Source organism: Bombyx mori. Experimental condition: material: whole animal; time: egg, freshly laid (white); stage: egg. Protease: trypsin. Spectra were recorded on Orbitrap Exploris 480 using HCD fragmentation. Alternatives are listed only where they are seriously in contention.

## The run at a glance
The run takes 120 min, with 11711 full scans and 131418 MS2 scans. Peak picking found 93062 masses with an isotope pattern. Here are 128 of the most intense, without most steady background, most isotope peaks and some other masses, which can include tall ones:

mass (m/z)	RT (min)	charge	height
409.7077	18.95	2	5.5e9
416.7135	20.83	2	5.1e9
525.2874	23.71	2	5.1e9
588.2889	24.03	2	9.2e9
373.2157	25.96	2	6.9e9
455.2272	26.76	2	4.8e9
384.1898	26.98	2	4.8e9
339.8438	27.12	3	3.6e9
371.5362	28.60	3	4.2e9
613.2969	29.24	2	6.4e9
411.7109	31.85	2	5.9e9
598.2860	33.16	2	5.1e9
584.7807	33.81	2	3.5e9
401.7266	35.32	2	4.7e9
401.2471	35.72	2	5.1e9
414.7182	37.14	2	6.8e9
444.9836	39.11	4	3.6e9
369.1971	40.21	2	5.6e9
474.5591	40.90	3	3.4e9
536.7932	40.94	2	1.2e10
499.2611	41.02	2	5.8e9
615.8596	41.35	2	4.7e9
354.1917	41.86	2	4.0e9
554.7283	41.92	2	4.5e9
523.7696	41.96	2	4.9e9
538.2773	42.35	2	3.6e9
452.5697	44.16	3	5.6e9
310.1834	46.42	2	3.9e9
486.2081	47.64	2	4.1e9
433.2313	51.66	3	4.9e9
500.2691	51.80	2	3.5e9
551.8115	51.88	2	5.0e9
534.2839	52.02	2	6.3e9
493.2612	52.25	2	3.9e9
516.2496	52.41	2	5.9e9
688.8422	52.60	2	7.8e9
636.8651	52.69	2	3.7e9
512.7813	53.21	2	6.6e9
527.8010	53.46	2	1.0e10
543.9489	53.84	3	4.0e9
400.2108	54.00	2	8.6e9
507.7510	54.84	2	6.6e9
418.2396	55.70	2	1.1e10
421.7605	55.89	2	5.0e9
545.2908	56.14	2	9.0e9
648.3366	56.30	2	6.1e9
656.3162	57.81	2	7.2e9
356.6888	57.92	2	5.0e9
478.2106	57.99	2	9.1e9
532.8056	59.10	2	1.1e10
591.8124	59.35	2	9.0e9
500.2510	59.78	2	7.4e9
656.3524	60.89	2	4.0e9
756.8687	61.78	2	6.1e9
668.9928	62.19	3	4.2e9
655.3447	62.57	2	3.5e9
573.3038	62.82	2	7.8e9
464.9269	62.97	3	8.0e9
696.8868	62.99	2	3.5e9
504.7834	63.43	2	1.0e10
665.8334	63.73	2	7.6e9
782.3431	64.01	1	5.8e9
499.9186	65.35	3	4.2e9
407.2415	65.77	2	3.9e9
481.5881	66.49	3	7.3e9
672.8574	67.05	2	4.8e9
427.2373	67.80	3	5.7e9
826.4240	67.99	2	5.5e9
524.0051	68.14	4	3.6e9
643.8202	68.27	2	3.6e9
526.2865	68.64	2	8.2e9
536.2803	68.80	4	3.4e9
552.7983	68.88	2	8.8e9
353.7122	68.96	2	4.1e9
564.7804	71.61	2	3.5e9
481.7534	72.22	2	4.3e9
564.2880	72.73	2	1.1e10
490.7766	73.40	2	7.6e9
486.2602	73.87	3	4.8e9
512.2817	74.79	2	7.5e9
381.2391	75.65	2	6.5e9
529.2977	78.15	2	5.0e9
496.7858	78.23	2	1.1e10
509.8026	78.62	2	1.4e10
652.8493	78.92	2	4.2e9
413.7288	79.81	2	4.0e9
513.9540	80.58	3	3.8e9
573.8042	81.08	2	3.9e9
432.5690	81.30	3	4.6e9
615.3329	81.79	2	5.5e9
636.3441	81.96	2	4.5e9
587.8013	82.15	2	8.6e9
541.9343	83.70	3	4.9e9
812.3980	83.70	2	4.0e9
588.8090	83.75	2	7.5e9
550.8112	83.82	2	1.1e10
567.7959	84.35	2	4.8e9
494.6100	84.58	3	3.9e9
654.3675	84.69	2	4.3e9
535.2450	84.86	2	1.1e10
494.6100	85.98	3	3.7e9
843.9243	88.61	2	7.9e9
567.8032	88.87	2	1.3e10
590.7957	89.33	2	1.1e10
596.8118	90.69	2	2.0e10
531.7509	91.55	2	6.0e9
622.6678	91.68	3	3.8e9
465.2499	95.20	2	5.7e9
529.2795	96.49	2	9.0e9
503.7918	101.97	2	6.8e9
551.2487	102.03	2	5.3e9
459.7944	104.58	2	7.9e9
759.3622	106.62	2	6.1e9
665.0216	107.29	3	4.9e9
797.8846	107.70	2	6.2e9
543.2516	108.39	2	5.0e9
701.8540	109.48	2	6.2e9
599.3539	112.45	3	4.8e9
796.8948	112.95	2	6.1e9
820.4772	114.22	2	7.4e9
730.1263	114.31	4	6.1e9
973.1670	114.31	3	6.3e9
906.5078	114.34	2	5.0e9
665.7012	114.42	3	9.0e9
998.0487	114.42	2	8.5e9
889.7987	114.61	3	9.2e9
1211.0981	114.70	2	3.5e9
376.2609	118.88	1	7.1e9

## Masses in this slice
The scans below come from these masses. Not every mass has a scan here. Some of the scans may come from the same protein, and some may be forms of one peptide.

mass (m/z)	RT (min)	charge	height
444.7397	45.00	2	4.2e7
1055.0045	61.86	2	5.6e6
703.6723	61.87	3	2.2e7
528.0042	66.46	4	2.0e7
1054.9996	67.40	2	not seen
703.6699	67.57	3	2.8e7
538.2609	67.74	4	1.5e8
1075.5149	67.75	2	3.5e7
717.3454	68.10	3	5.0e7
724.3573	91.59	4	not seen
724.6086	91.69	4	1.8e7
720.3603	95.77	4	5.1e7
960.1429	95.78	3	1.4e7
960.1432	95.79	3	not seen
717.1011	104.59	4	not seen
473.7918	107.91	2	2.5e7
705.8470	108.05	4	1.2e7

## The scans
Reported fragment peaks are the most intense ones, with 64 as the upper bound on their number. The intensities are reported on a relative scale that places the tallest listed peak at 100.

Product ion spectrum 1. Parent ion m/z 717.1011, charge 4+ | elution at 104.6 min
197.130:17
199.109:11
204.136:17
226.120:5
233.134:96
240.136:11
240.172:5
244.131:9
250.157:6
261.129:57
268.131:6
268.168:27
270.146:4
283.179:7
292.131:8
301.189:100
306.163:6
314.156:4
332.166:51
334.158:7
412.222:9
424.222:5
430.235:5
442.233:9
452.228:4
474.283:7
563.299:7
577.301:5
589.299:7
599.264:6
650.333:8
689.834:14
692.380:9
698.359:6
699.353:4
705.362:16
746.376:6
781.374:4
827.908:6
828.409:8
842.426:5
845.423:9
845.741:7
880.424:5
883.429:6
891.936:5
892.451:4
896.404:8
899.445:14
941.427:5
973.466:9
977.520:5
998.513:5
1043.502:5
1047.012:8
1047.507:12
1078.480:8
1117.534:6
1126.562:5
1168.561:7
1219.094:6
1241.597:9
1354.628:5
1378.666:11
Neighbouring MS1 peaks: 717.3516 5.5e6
Interpreted peaks:
204.136 → y2 +GK
301.189 → y3 +P
430.235 → y4 +E
577.301 → y5 +F
705.362 → y7 +GA
842.426 → y8 +H
899.445 → y9 +G
998.513 → y10 +V
1126.562 → y11 +Q
1241.597 → y12 +D
1378.666 → y13 +H
689.834 → y13 2+
746.376 → y14 2+ +I
827.908 → y15 2+ +Y
891.936 → y16 2+ +Q
973.466 → y17 2+ +Y
1047.012 → y18 2+ +F
1168.561 → y20 2+ +SK[+27.9949]
1219.094 → y21 2+ +T
845.423 → y22 3+ +P
261.129 → b2 +M[+15.9949]I
332.166 → b3 +A
283.179 → y3-H2O
412.222 → y4-H2O
883.429 → y16-NH3 2+
197.130 → b2-CH4SO
268.168 → b3-CH4SO
314.156 → b3-H2O
452.228 → b8-NH3 2+
233.134 → a2
199.109 → int(PT)
226.120 → int(SK[+27.9949]-H2O)
244.131 → int(SK[+27.9949])
270.146 → int(APT)
292.131 → int(YQ)
442.233 → int(PTSK[+27.9949])
589.299 → int(PTSK[+27.9949]F)
828.409 → y15 2+ M+1
1047.507 → y18 2+ M+1
Assignment: M[+15.9949]IAPTSK[+27.9949]FYQYIHDQVGHGAFEPGK (confidence 80%) / M[+15.9949]IAPTS[+27.9949]KFYQYIHDQVGHGAFEPGK (confidence 5%)
From: Egg-specific protein (693022, Q17219)

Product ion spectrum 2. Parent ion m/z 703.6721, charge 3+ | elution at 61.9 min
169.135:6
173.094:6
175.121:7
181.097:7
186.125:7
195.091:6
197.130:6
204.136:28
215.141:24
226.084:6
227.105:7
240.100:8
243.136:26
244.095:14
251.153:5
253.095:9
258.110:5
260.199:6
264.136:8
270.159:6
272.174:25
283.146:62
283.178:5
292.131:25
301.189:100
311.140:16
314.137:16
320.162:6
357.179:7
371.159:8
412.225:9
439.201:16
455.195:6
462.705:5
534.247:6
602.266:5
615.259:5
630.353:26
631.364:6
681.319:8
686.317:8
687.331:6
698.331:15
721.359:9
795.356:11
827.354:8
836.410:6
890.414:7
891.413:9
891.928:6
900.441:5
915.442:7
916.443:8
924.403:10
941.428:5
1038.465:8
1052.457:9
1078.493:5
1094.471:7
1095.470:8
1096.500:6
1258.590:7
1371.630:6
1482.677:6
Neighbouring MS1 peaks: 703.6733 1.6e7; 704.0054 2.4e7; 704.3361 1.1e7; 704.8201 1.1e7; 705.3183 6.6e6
Interpreted peaks: none made
Assignment: not identified

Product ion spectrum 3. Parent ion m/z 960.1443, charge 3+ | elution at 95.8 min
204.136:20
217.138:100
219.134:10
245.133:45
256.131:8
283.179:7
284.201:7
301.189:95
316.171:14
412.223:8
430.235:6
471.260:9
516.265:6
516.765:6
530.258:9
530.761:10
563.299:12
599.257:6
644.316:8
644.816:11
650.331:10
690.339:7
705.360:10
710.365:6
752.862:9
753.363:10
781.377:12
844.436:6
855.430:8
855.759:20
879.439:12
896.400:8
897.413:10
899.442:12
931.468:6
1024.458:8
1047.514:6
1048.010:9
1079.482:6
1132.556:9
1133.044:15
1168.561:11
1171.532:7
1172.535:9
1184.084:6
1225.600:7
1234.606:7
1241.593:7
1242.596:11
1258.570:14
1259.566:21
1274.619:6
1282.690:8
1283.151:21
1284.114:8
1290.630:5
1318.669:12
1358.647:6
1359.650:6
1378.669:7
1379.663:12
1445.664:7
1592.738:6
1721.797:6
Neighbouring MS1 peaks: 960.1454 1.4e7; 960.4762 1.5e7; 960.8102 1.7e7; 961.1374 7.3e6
Interpreted peaks:
204.136 → y2 +GK
301.189 → y3 +P
430.235 → y4 +E
705.360 → y7 +GAF
899.442 → y9 +GH
1241.593 → y12 +DQV
1378.669 → y13 +H
245.133 → b2 +MI
316.171 → b3 +A
283.179 → y3-H2O
412.223 → y4-H2O
217.138 → a2
471.260 → int(PTSK[+57.0215])
1242.596 → y12 M+1
Assignment: MIAPTSK[+57.0215]FYQYIHDQVGHGAFEPGK (confidence 30%)
From: Egg-specific protein (693022, Q17219), if the peptide is right

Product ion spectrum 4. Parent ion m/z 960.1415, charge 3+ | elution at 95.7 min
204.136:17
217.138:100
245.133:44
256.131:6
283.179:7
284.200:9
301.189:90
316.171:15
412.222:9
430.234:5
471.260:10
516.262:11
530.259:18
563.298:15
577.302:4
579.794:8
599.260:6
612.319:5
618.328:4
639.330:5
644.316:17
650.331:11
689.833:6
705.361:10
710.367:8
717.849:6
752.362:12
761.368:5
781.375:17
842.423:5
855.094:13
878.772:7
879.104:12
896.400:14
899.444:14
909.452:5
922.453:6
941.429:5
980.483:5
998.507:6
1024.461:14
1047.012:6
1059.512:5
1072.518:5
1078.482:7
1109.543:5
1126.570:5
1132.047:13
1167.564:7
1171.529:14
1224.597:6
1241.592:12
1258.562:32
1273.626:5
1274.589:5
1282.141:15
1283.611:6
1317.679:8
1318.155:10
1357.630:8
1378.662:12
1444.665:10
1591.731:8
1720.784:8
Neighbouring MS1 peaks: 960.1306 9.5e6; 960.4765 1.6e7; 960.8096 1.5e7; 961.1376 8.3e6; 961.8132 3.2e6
Interpreted peaks:
204.136 → y2 +GK
301.189 → y3 +P
430.234 → y4 +E
577.302 → y5 +F
705.361 → y7 +GA
842.423 → y8 +H
899.444 → y9 +G
998.507 → y10 +V
1126.570 → y11 +Q
1241.592 → y12 +D
1378.662 → y13 +H
689.833 → y13 2+
1047.012 → y18 2+
1282.141 → y22 2+
855.094 → y22 3+
878.772 → y23 3+ +A
245.133 → b2 +MI
316.171 → b3 +A
283.179 → y3-H2O
412.222 → y4-H2O
1109.543 → y11-NH3
1273.626 → y22-NH3 2+
217.138 → a2
471.260 → int(PTSK[+57.0215])
618.328 → int(PTSK[+57.0215]F)
879.104 → y23 3+ M+1
Assignment: MIAPTSK[+57.0215]FYQYIHDQVGHGAFEPGK (confidence 70%)
From: Egg-specific protein (693022, Q17219), if the peptide is right

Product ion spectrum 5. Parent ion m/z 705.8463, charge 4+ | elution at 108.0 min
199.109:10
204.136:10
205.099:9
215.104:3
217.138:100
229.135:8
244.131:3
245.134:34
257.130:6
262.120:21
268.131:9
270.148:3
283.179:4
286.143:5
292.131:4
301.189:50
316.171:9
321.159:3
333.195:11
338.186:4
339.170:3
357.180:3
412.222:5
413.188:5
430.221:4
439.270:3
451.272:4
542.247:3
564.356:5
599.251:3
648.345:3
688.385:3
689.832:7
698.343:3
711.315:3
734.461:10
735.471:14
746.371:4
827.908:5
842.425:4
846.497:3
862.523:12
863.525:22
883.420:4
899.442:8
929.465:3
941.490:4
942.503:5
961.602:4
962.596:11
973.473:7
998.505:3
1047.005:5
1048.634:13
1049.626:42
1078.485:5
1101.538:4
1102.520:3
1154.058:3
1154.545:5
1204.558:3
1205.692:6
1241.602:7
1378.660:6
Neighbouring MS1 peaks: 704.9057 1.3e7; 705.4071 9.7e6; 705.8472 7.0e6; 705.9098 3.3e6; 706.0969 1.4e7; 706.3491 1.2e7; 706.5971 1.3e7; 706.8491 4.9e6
Interpreted peaks: none made
Assignment: no reliable match

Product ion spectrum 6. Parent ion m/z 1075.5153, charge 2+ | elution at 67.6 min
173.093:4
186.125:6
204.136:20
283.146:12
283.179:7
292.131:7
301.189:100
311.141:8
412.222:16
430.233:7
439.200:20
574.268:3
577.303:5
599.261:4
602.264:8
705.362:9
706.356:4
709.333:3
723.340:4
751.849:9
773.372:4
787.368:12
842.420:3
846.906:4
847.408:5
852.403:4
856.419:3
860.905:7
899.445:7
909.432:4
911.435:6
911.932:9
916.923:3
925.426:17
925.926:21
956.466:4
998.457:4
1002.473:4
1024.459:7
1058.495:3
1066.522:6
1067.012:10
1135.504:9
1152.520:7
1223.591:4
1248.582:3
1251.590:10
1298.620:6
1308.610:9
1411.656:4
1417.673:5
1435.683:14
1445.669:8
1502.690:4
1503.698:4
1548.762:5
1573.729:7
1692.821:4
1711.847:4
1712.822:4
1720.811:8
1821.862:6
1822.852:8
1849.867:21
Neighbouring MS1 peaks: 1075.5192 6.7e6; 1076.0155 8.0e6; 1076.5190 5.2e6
Interpreted peaks: none made
Assignment: no reliable match

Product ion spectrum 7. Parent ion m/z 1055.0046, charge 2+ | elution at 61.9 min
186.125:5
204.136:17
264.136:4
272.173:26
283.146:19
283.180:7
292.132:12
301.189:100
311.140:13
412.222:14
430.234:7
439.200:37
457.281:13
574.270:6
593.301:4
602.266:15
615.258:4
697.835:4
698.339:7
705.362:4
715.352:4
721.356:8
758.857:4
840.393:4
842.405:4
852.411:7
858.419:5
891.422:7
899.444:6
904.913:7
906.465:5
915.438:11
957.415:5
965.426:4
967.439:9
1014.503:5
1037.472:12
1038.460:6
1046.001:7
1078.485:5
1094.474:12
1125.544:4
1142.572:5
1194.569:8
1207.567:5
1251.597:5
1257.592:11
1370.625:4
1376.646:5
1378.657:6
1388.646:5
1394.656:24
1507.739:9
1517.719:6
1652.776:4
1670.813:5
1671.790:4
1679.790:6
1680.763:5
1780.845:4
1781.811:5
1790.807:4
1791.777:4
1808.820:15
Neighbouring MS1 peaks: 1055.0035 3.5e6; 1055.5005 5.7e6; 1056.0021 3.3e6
Interpreted peaks: none made
Assignment: no confident match

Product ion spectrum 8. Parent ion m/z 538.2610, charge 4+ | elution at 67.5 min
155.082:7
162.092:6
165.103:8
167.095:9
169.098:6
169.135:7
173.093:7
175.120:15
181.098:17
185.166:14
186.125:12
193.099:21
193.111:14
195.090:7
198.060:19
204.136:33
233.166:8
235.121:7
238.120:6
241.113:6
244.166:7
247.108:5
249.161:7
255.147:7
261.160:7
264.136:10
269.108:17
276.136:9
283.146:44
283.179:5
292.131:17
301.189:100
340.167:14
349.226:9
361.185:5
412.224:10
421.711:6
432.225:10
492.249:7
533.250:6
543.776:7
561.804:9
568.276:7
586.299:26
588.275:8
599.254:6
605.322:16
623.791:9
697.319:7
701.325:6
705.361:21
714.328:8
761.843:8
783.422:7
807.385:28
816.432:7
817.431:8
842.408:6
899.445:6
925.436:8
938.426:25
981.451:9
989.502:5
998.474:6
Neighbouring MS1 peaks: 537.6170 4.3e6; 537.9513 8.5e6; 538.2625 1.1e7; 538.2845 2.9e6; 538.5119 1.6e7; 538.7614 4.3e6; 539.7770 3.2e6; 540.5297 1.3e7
Interpreted peaks:
204.136 → y2 +GK
301.189 → y3 +P
705.361 → y7
842.408 → y8 +H
421.711 → y8 2+
899.445 → y9 +G
925.436 → b15 2+
186.125 → y2-H2O
283.179 → y3-H2O
412.224 → y4-H2O
714.328 → b11-H2O 2+
340.167 → a2
276.136 → int(GAF)
568.276 → int(YQYI)
Assignment: [+57.0215]-FYQYIHDQVGHGAFEPGK (confidence 15%) / FYQYIH[+57.0215]DQVGHGAFEPGK (confidence 15%)
From: Egg-specific protein (693022, Q17219), if the peptide is right

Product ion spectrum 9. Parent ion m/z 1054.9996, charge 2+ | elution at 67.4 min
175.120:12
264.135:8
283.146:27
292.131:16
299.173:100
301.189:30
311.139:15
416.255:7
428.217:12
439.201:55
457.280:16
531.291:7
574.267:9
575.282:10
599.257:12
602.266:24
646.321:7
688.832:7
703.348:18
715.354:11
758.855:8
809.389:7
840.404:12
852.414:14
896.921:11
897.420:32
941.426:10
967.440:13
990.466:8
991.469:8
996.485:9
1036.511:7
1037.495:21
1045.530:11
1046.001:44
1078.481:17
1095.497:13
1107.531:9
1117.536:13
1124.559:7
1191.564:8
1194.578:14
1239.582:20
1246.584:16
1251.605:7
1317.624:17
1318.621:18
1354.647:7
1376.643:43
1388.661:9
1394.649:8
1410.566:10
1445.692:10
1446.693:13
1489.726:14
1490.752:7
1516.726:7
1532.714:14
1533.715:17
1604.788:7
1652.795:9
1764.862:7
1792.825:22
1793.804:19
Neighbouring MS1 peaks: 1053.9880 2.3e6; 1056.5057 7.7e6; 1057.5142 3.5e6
Interpreted peaks:
1394.649 → y13
311.139 → b2 +FY
439.201 → b3 +Q
602.266 → b4 +Y
715.354 → b5 +I
852.414 → b6 +H
967.440 → b7 +D
1095.497 → b8 +Q
1194.578 → b9 +V
1251.605 → b10 +G
1388.661 → b11 +H
1445.692 → b12 +G
1516.726 → b13 +A
758.855 → b13 2+
1792.825 → b15 +FE
896.921 → b15 2+
299.173 → y3-H2O
428.217 → y4-H2O
575.282 → y5-H2O
646.321 → y6-H2O
703.348 → y7-H2O
840.404 → y8-H2O
897.420 → y9-H2O
996.485 → y10-H2O
1124.559 → y11-H2O
1239.582 → y12-H2O
1376.643 → y13-H2O
688.832 → y13-H2O 2+
1489.726 → y14-H2O
1652.795 → y15-H2O
1078.481 → b8-NH3
283.146 → a2
574.267 → a4
1046.001 → precursor-H2O 2+
264.135 → int(YQ-CO)
292.131 → int(YQ)
1446.693 → b12 M+1
Assignment: FYQYIHDQVGHGAFEP[+15.9949]GK (confidence 45%)
From: Egg-specific protein (693022, Q17219), if the peptide is right

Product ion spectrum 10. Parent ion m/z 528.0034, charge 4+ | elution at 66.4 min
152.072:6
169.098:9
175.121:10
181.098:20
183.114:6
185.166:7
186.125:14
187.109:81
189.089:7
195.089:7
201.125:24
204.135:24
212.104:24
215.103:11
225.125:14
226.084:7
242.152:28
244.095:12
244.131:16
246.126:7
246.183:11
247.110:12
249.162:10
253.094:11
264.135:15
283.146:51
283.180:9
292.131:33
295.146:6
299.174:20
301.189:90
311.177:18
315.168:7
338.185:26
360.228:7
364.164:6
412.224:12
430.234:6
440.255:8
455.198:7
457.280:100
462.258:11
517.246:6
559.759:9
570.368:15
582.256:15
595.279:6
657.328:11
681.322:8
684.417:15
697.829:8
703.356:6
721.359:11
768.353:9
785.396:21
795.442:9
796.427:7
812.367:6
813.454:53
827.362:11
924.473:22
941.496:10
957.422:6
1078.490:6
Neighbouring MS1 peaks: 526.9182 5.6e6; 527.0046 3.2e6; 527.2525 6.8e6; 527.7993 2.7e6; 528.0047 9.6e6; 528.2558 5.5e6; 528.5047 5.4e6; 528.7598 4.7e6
Interpreted peaks:
204.135 → y2 +GK
301.189 → y3 +P
430.234 → y4 +E
697.829 → y13 2+
186.125 → y2-H2O
187.109 → y2-NH3
412.224 → y4-H2O
283.146 → a2
Assignment: FYQYIHDQVGH[+15.9949]GAFEPGK (confidence 15%) / FYQYIH[+15.9949]DQVGHGAFEPGK (confidence 15%)
From: Egg-specific protein (693022, Q17219), if the peptide is right

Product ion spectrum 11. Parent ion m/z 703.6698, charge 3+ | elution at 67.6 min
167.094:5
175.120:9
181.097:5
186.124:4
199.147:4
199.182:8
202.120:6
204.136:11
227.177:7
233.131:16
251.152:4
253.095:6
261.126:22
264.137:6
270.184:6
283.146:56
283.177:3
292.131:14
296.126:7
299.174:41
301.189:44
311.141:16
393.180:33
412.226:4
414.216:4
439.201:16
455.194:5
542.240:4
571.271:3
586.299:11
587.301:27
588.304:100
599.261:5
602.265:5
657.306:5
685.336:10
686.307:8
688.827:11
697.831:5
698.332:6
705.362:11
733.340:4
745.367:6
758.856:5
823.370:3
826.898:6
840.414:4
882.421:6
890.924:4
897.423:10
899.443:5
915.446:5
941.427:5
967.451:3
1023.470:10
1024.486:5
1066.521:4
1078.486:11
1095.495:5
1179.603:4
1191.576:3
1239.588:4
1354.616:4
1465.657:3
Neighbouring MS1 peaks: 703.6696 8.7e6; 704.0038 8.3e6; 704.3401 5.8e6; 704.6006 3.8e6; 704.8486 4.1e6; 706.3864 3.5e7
Interpreted peaks:
204.136 → y2 +GK
301.189 → y3 +P
705.362 → y7
915.446 → y9 +GH[+15.9949]
697.831 → y13 2+
311.141 → b2 +FY
439.201 → b3 +Q
602.265 → b4 +Y
1095.495 → b8
186.124 → y2-H2O
283.177 → y3-H2O
412.226 → y4-H2O
840.414 → y8-H2O
897.423 → y9-H2O
1239.588 → y12-H2O
688.827 → y13-H2O 2+
745.367 → y14-H2O 2+
826.898 → y15-H2O 2+
890.924 → y16-H2O 2+
283.146 → a2
414.216 → int(YIH)
455.194 → int(YQY)
698.332 → y13 2+ M+1
Assignment: FYQYIHDQVGH[+15.9949]GAFEPGK (confidence 30%)
From: Egg-specific protein (693022, Q17219), if the peptide is right

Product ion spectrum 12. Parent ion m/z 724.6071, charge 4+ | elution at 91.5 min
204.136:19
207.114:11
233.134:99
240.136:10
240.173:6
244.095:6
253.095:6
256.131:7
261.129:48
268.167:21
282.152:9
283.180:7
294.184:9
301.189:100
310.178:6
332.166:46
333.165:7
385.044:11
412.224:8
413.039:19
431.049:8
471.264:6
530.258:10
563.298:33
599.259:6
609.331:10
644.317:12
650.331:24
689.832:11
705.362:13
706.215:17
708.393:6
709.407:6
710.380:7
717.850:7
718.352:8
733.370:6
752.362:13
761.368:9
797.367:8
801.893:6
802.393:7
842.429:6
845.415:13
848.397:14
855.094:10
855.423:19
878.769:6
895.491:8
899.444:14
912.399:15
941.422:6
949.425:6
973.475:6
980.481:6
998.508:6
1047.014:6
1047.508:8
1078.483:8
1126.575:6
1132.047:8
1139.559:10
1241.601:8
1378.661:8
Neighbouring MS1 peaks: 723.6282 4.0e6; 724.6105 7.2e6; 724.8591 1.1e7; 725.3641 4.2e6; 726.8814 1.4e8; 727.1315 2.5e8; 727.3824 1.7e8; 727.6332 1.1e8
Interpreted peaks:
204.136 → y2 +GK
301.189 → y3 +P
705.362 → y7
842.429 → y8 +H
899.444 → y9 +G
998.508 → y10 +V
1126.575 → y11 +Q
1378.661 → y13 +HD
689.832 → y13 2+
973.475 → y17 2+
1047.014 → y18 2+ +F
855.423 → y22 3+
261.129 → b2 +M[+15.9949]I
332.166 → b3 +A
530.258 → b5 +PT
1241.601 → b10
283.180 → y3-H2O
412.224 → y4-H2O
268.167 → b3-CH4SO
233.134 → a2
244.095 → int(DQ)
253.095 → int(HD)
1047.508 → y18 2+ M+1
Assignment: M[+15.9949]IAPTSK[+58.0055]FYQYIHDQVGHGAFEPGK (confidence 70%)
From: Egg-specific protein (693022, Q17219), if the peptide is right

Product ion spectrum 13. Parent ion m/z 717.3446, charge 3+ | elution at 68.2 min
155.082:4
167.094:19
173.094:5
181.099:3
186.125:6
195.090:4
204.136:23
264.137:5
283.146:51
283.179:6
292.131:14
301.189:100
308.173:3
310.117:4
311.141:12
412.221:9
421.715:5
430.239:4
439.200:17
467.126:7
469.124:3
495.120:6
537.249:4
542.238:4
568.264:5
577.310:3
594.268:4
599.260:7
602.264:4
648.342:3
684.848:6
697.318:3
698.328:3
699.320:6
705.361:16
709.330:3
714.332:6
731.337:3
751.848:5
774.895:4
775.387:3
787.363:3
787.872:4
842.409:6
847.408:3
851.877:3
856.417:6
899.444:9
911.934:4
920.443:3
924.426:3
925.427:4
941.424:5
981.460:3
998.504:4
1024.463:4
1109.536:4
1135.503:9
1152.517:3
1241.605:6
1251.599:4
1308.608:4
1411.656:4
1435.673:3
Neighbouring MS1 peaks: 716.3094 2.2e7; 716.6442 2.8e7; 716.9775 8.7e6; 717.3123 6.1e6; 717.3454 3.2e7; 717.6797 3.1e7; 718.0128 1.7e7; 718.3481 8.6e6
Interpreted peaks:
204.136 → y2 +GK
301.189 → y3 +P
430.239 → y4 +E
648.342 → y6 +AF
705.361 → y7 +G
421.715 → y8 2+ +H
899.444 → y9 +G
998.504 → y10 +V
1241.605 → y12 +DQ
1435.673 → y13 +H[+57.0215]
774.895 → y14 2+ +I
856.417 → y15 2+ +Y
920.443 → y16 2+ +Q
311.141 → b2 +FY
439.200 → b3 +Q
602.264 → b4 +Y
1024.463 → b7 +IH[+57.0215]D
1152.517 → b8 +Q
1251.599 → b9 +V
1308.608 → b10 +G
751.848 → b12 2+ +HG
787.363 → b13 2+ +A
925.427 → b15 2+ +FE
186.125 → y2-H2O
283.179 → y3-H2O
412.221 → y4-H2O
1109.536 → y11-NH3
709.330 → y13-H2O 2+
847.408 → y15-H2O 2+
911.934 → y16-NH3 2+
698.328 → b5-NH3
1135.503 → b8-NH3
714.332 → b11-H2O 2+
283.146 → a2
155.082 → int(PG)
167.094 → int(GH-CO)
195.090 → int(GH)
264.137 → int(YQ-CO)
292.131 → int(YQ)
308.173 → int(IH[+57.0215])
310.117 → int(H[+57.0215]D)
Assignment: FYQYIH[+57.0215]DQVGHGAFEPGK (confidence 75%)
From: Egg-specific protein (693022, Q17219), if the peptide is right

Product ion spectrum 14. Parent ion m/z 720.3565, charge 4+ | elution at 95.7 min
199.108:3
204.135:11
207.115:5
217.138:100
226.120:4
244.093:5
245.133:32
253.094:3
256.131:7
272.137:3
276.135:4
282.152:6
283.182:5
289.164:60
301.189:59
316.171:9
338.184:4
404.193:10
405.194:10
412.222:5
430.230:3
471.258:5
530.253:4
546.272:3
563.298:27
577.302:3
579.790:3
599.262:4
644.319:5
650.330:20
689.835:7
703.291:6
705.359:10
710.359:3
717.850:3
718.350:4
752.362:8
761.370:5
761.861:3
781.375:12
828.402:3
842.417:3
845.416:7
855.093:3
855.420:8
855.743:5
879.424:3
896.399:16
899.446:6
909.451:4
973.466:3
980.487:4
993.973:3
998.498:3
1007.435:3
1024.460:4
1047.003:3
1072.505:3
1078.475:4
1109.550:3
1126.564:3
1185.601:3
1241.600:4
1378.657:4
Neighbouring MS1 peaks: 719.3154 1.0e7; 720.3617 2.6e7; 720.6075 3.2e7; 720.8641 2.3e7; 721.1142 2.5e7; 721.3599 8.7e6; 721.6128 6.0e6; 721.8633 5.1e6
Interpreted peaks:
204.135 → y2 +GK
301.189 → y3 +P
430.230 → y4 +E
577.302 → y5 +F
705.359 → y7 +GA
842.417 → y8 +H
899.446 → y9 +G
998.498 → y10 +V
1126.564 → y11 +Q
1241.600 → y12 +D
1378.657 → y13 +H
689.835 → y13 2+
973.466 → y17 2+
1047.003 → y18 2+ +F
855.093 → y22 3+
245.133 → b2 +MI
316.171 → b3 +A
412.222 → y4-H2O
980.487 → y10-H2O
1109.550 → y11-NH3
217.138 → a2
199.108 → int(PT)
244.093 → int(DQ)
253.094 → int(HD)
276.135 → int(GAF)
471.258 → int(PTSK[+57.0215])
855.420 → y22 3+ M+1
Assignment: MIAPTSK[+57.0215]FYQYIHDQVGHGAFEPGK (confidence 70%)
From: Egg-specific protein (693022, Q17219), if the peptide is right

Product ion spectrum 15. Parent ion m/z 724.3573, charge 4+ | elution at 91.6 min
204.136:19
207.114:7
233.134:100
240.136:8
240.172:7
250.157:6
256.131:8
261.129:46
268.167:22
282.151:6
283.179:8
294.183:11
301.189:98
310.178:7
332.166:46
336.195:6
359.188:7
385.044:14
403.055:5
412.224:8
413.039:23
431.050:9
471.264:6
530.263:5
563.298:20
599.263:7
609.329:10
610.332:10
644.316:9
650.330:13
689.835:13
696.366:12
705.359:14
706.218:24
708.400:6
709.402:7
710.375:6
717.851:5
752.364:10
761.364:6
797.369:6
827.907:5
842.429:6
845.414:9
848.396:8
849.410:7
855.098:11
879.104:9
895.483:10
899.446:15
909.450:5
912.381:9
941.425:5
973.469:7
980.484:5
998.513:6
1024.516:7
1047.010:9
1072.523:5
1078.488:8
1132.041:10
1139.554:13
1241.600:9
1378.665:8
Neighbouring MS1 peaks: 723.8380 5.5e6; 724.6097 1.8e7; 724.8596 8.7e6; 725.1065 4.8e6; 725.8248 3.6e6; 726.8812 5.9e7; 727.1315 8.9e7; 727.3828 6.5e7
Interpreted peaks:
204.136 → y2 +GK
301.189 → y3 +P
705.359 → y7
842.429 → y8 +H
899.446 → y9 +G
998.513 → y10 +V
1241.600 → y12 +DQ
1378.665 → y13 +H
689.835 → y13 2+
827.907 → y15 2+ +YI
973.469 → y17 2+ +YQ
1047.010 → y18 2+ +F
1139.554 → y19 2+ +K[+57.0215]
855.098 → y22 3+ +PTS
261.129 → b2 +M[+15.9949]I
332.166 → b3 +A
530.263 → b5 +PT
283.179 → y3-H2O
412.224 → y4-H2O
268.167 → b3-CH4SO
233.134 → a2
Assignment: M[+15.9949]IAPTSK[+57.0215]FYQYIHDQVGHGAFEPGK (confidence 90%)
From: Egg-specific protein (693022, Q17219)

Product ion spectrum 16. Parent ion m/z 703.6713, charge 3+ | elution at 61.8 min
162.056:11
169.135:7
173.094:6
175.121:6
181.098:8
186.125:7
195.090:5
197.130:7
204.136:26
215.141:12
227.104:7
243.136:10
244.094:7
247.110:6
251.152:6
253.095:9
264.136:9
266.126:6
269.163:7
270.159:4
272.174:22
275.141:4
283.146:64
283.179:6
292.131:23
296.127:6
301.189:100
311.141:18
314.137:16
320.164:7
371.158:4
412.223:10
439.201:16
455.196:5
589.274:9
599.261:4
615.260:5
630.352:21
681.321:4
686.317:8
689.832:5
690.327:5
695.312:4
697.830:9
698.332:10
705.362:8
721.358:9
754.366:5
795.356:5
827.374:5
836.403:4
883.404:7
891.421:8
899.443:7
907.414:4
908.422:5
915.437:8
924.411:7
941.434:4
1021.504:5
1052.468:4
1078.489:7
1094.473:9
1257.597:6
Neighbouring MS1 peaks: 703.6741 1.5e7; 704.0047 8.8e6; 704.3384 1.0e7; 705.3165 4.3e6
Interpreted peaks: none made
Assignment: unidentified

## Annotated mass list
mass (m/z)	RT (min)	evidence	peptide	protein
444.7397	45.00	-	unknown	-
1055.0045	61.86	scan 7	unknown	-
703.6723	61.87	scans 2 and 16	unknown	-
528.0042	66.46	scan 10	FYQYIHDQVGH[+15.9949]GAFEPGK (only a guess)	Egg-specific protein (Q17219), if the peptide is right
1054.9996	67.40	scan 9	FYQYIHDQVGHGAFEP[+15.9949]GK (only a guess)	Egg-specific protein (Q17219), if the peptide is right
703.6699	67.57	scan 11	FYQYIHDQVGH[+15.9949]GAFEPGK (only a guess)	Egg-specific protein (Q17219), if the peptide is right
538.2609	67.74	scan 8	[+57.0215]-FYQYIHDQVGHGAFEPGK (only a guess)	Egg-specific protein (Q17219), if the peptide is right
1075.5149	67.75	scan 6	unknown	-
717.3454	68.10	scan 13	FYQYIH[+57.0215]DQVGHGAFEPGK (uncertain)	Egg-specific protein (Q17219), if the peptide is right
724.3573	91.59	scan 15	M[+15.9949]IAPTSK[+57.0215]FYQYIHDQVGHGAFEPGK	Egg-specific protein (Q17219)
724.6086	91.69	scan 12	M[+15.9949]IAPTSK[+58.0055]FYQYIHDQVGHGAFEPGK (uncertain)	Egg-specific protein (Q17219), if the peptide is right
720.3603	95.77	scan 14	MIAPTSK[+57.0215]FYQYIHDQVGHGAFEPGK (uncertain)	Egg-specific protein (Q17219), if the peptide is right
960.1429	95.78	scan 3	MIAPTSK[+57.0215]FYQYIHDQVGHGAFEPGK (only a guess)	Egg-specific protein (Q17219), if the peptide is right
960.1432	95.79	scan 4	MIAPTSK[+57.0215]FYQYIHDQVGHGAFEPGK (uncertain)	Egg-specific protein (Q17219), if the peptide is right
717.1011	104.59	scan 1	M[+15.9949]IAPTSK[+27.9949]FYQYIHDQVGHGAFEPGK (site uncertain)	Egg-specific protein (Q17219)
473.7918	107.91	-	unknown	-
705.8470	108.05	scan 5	unknown	-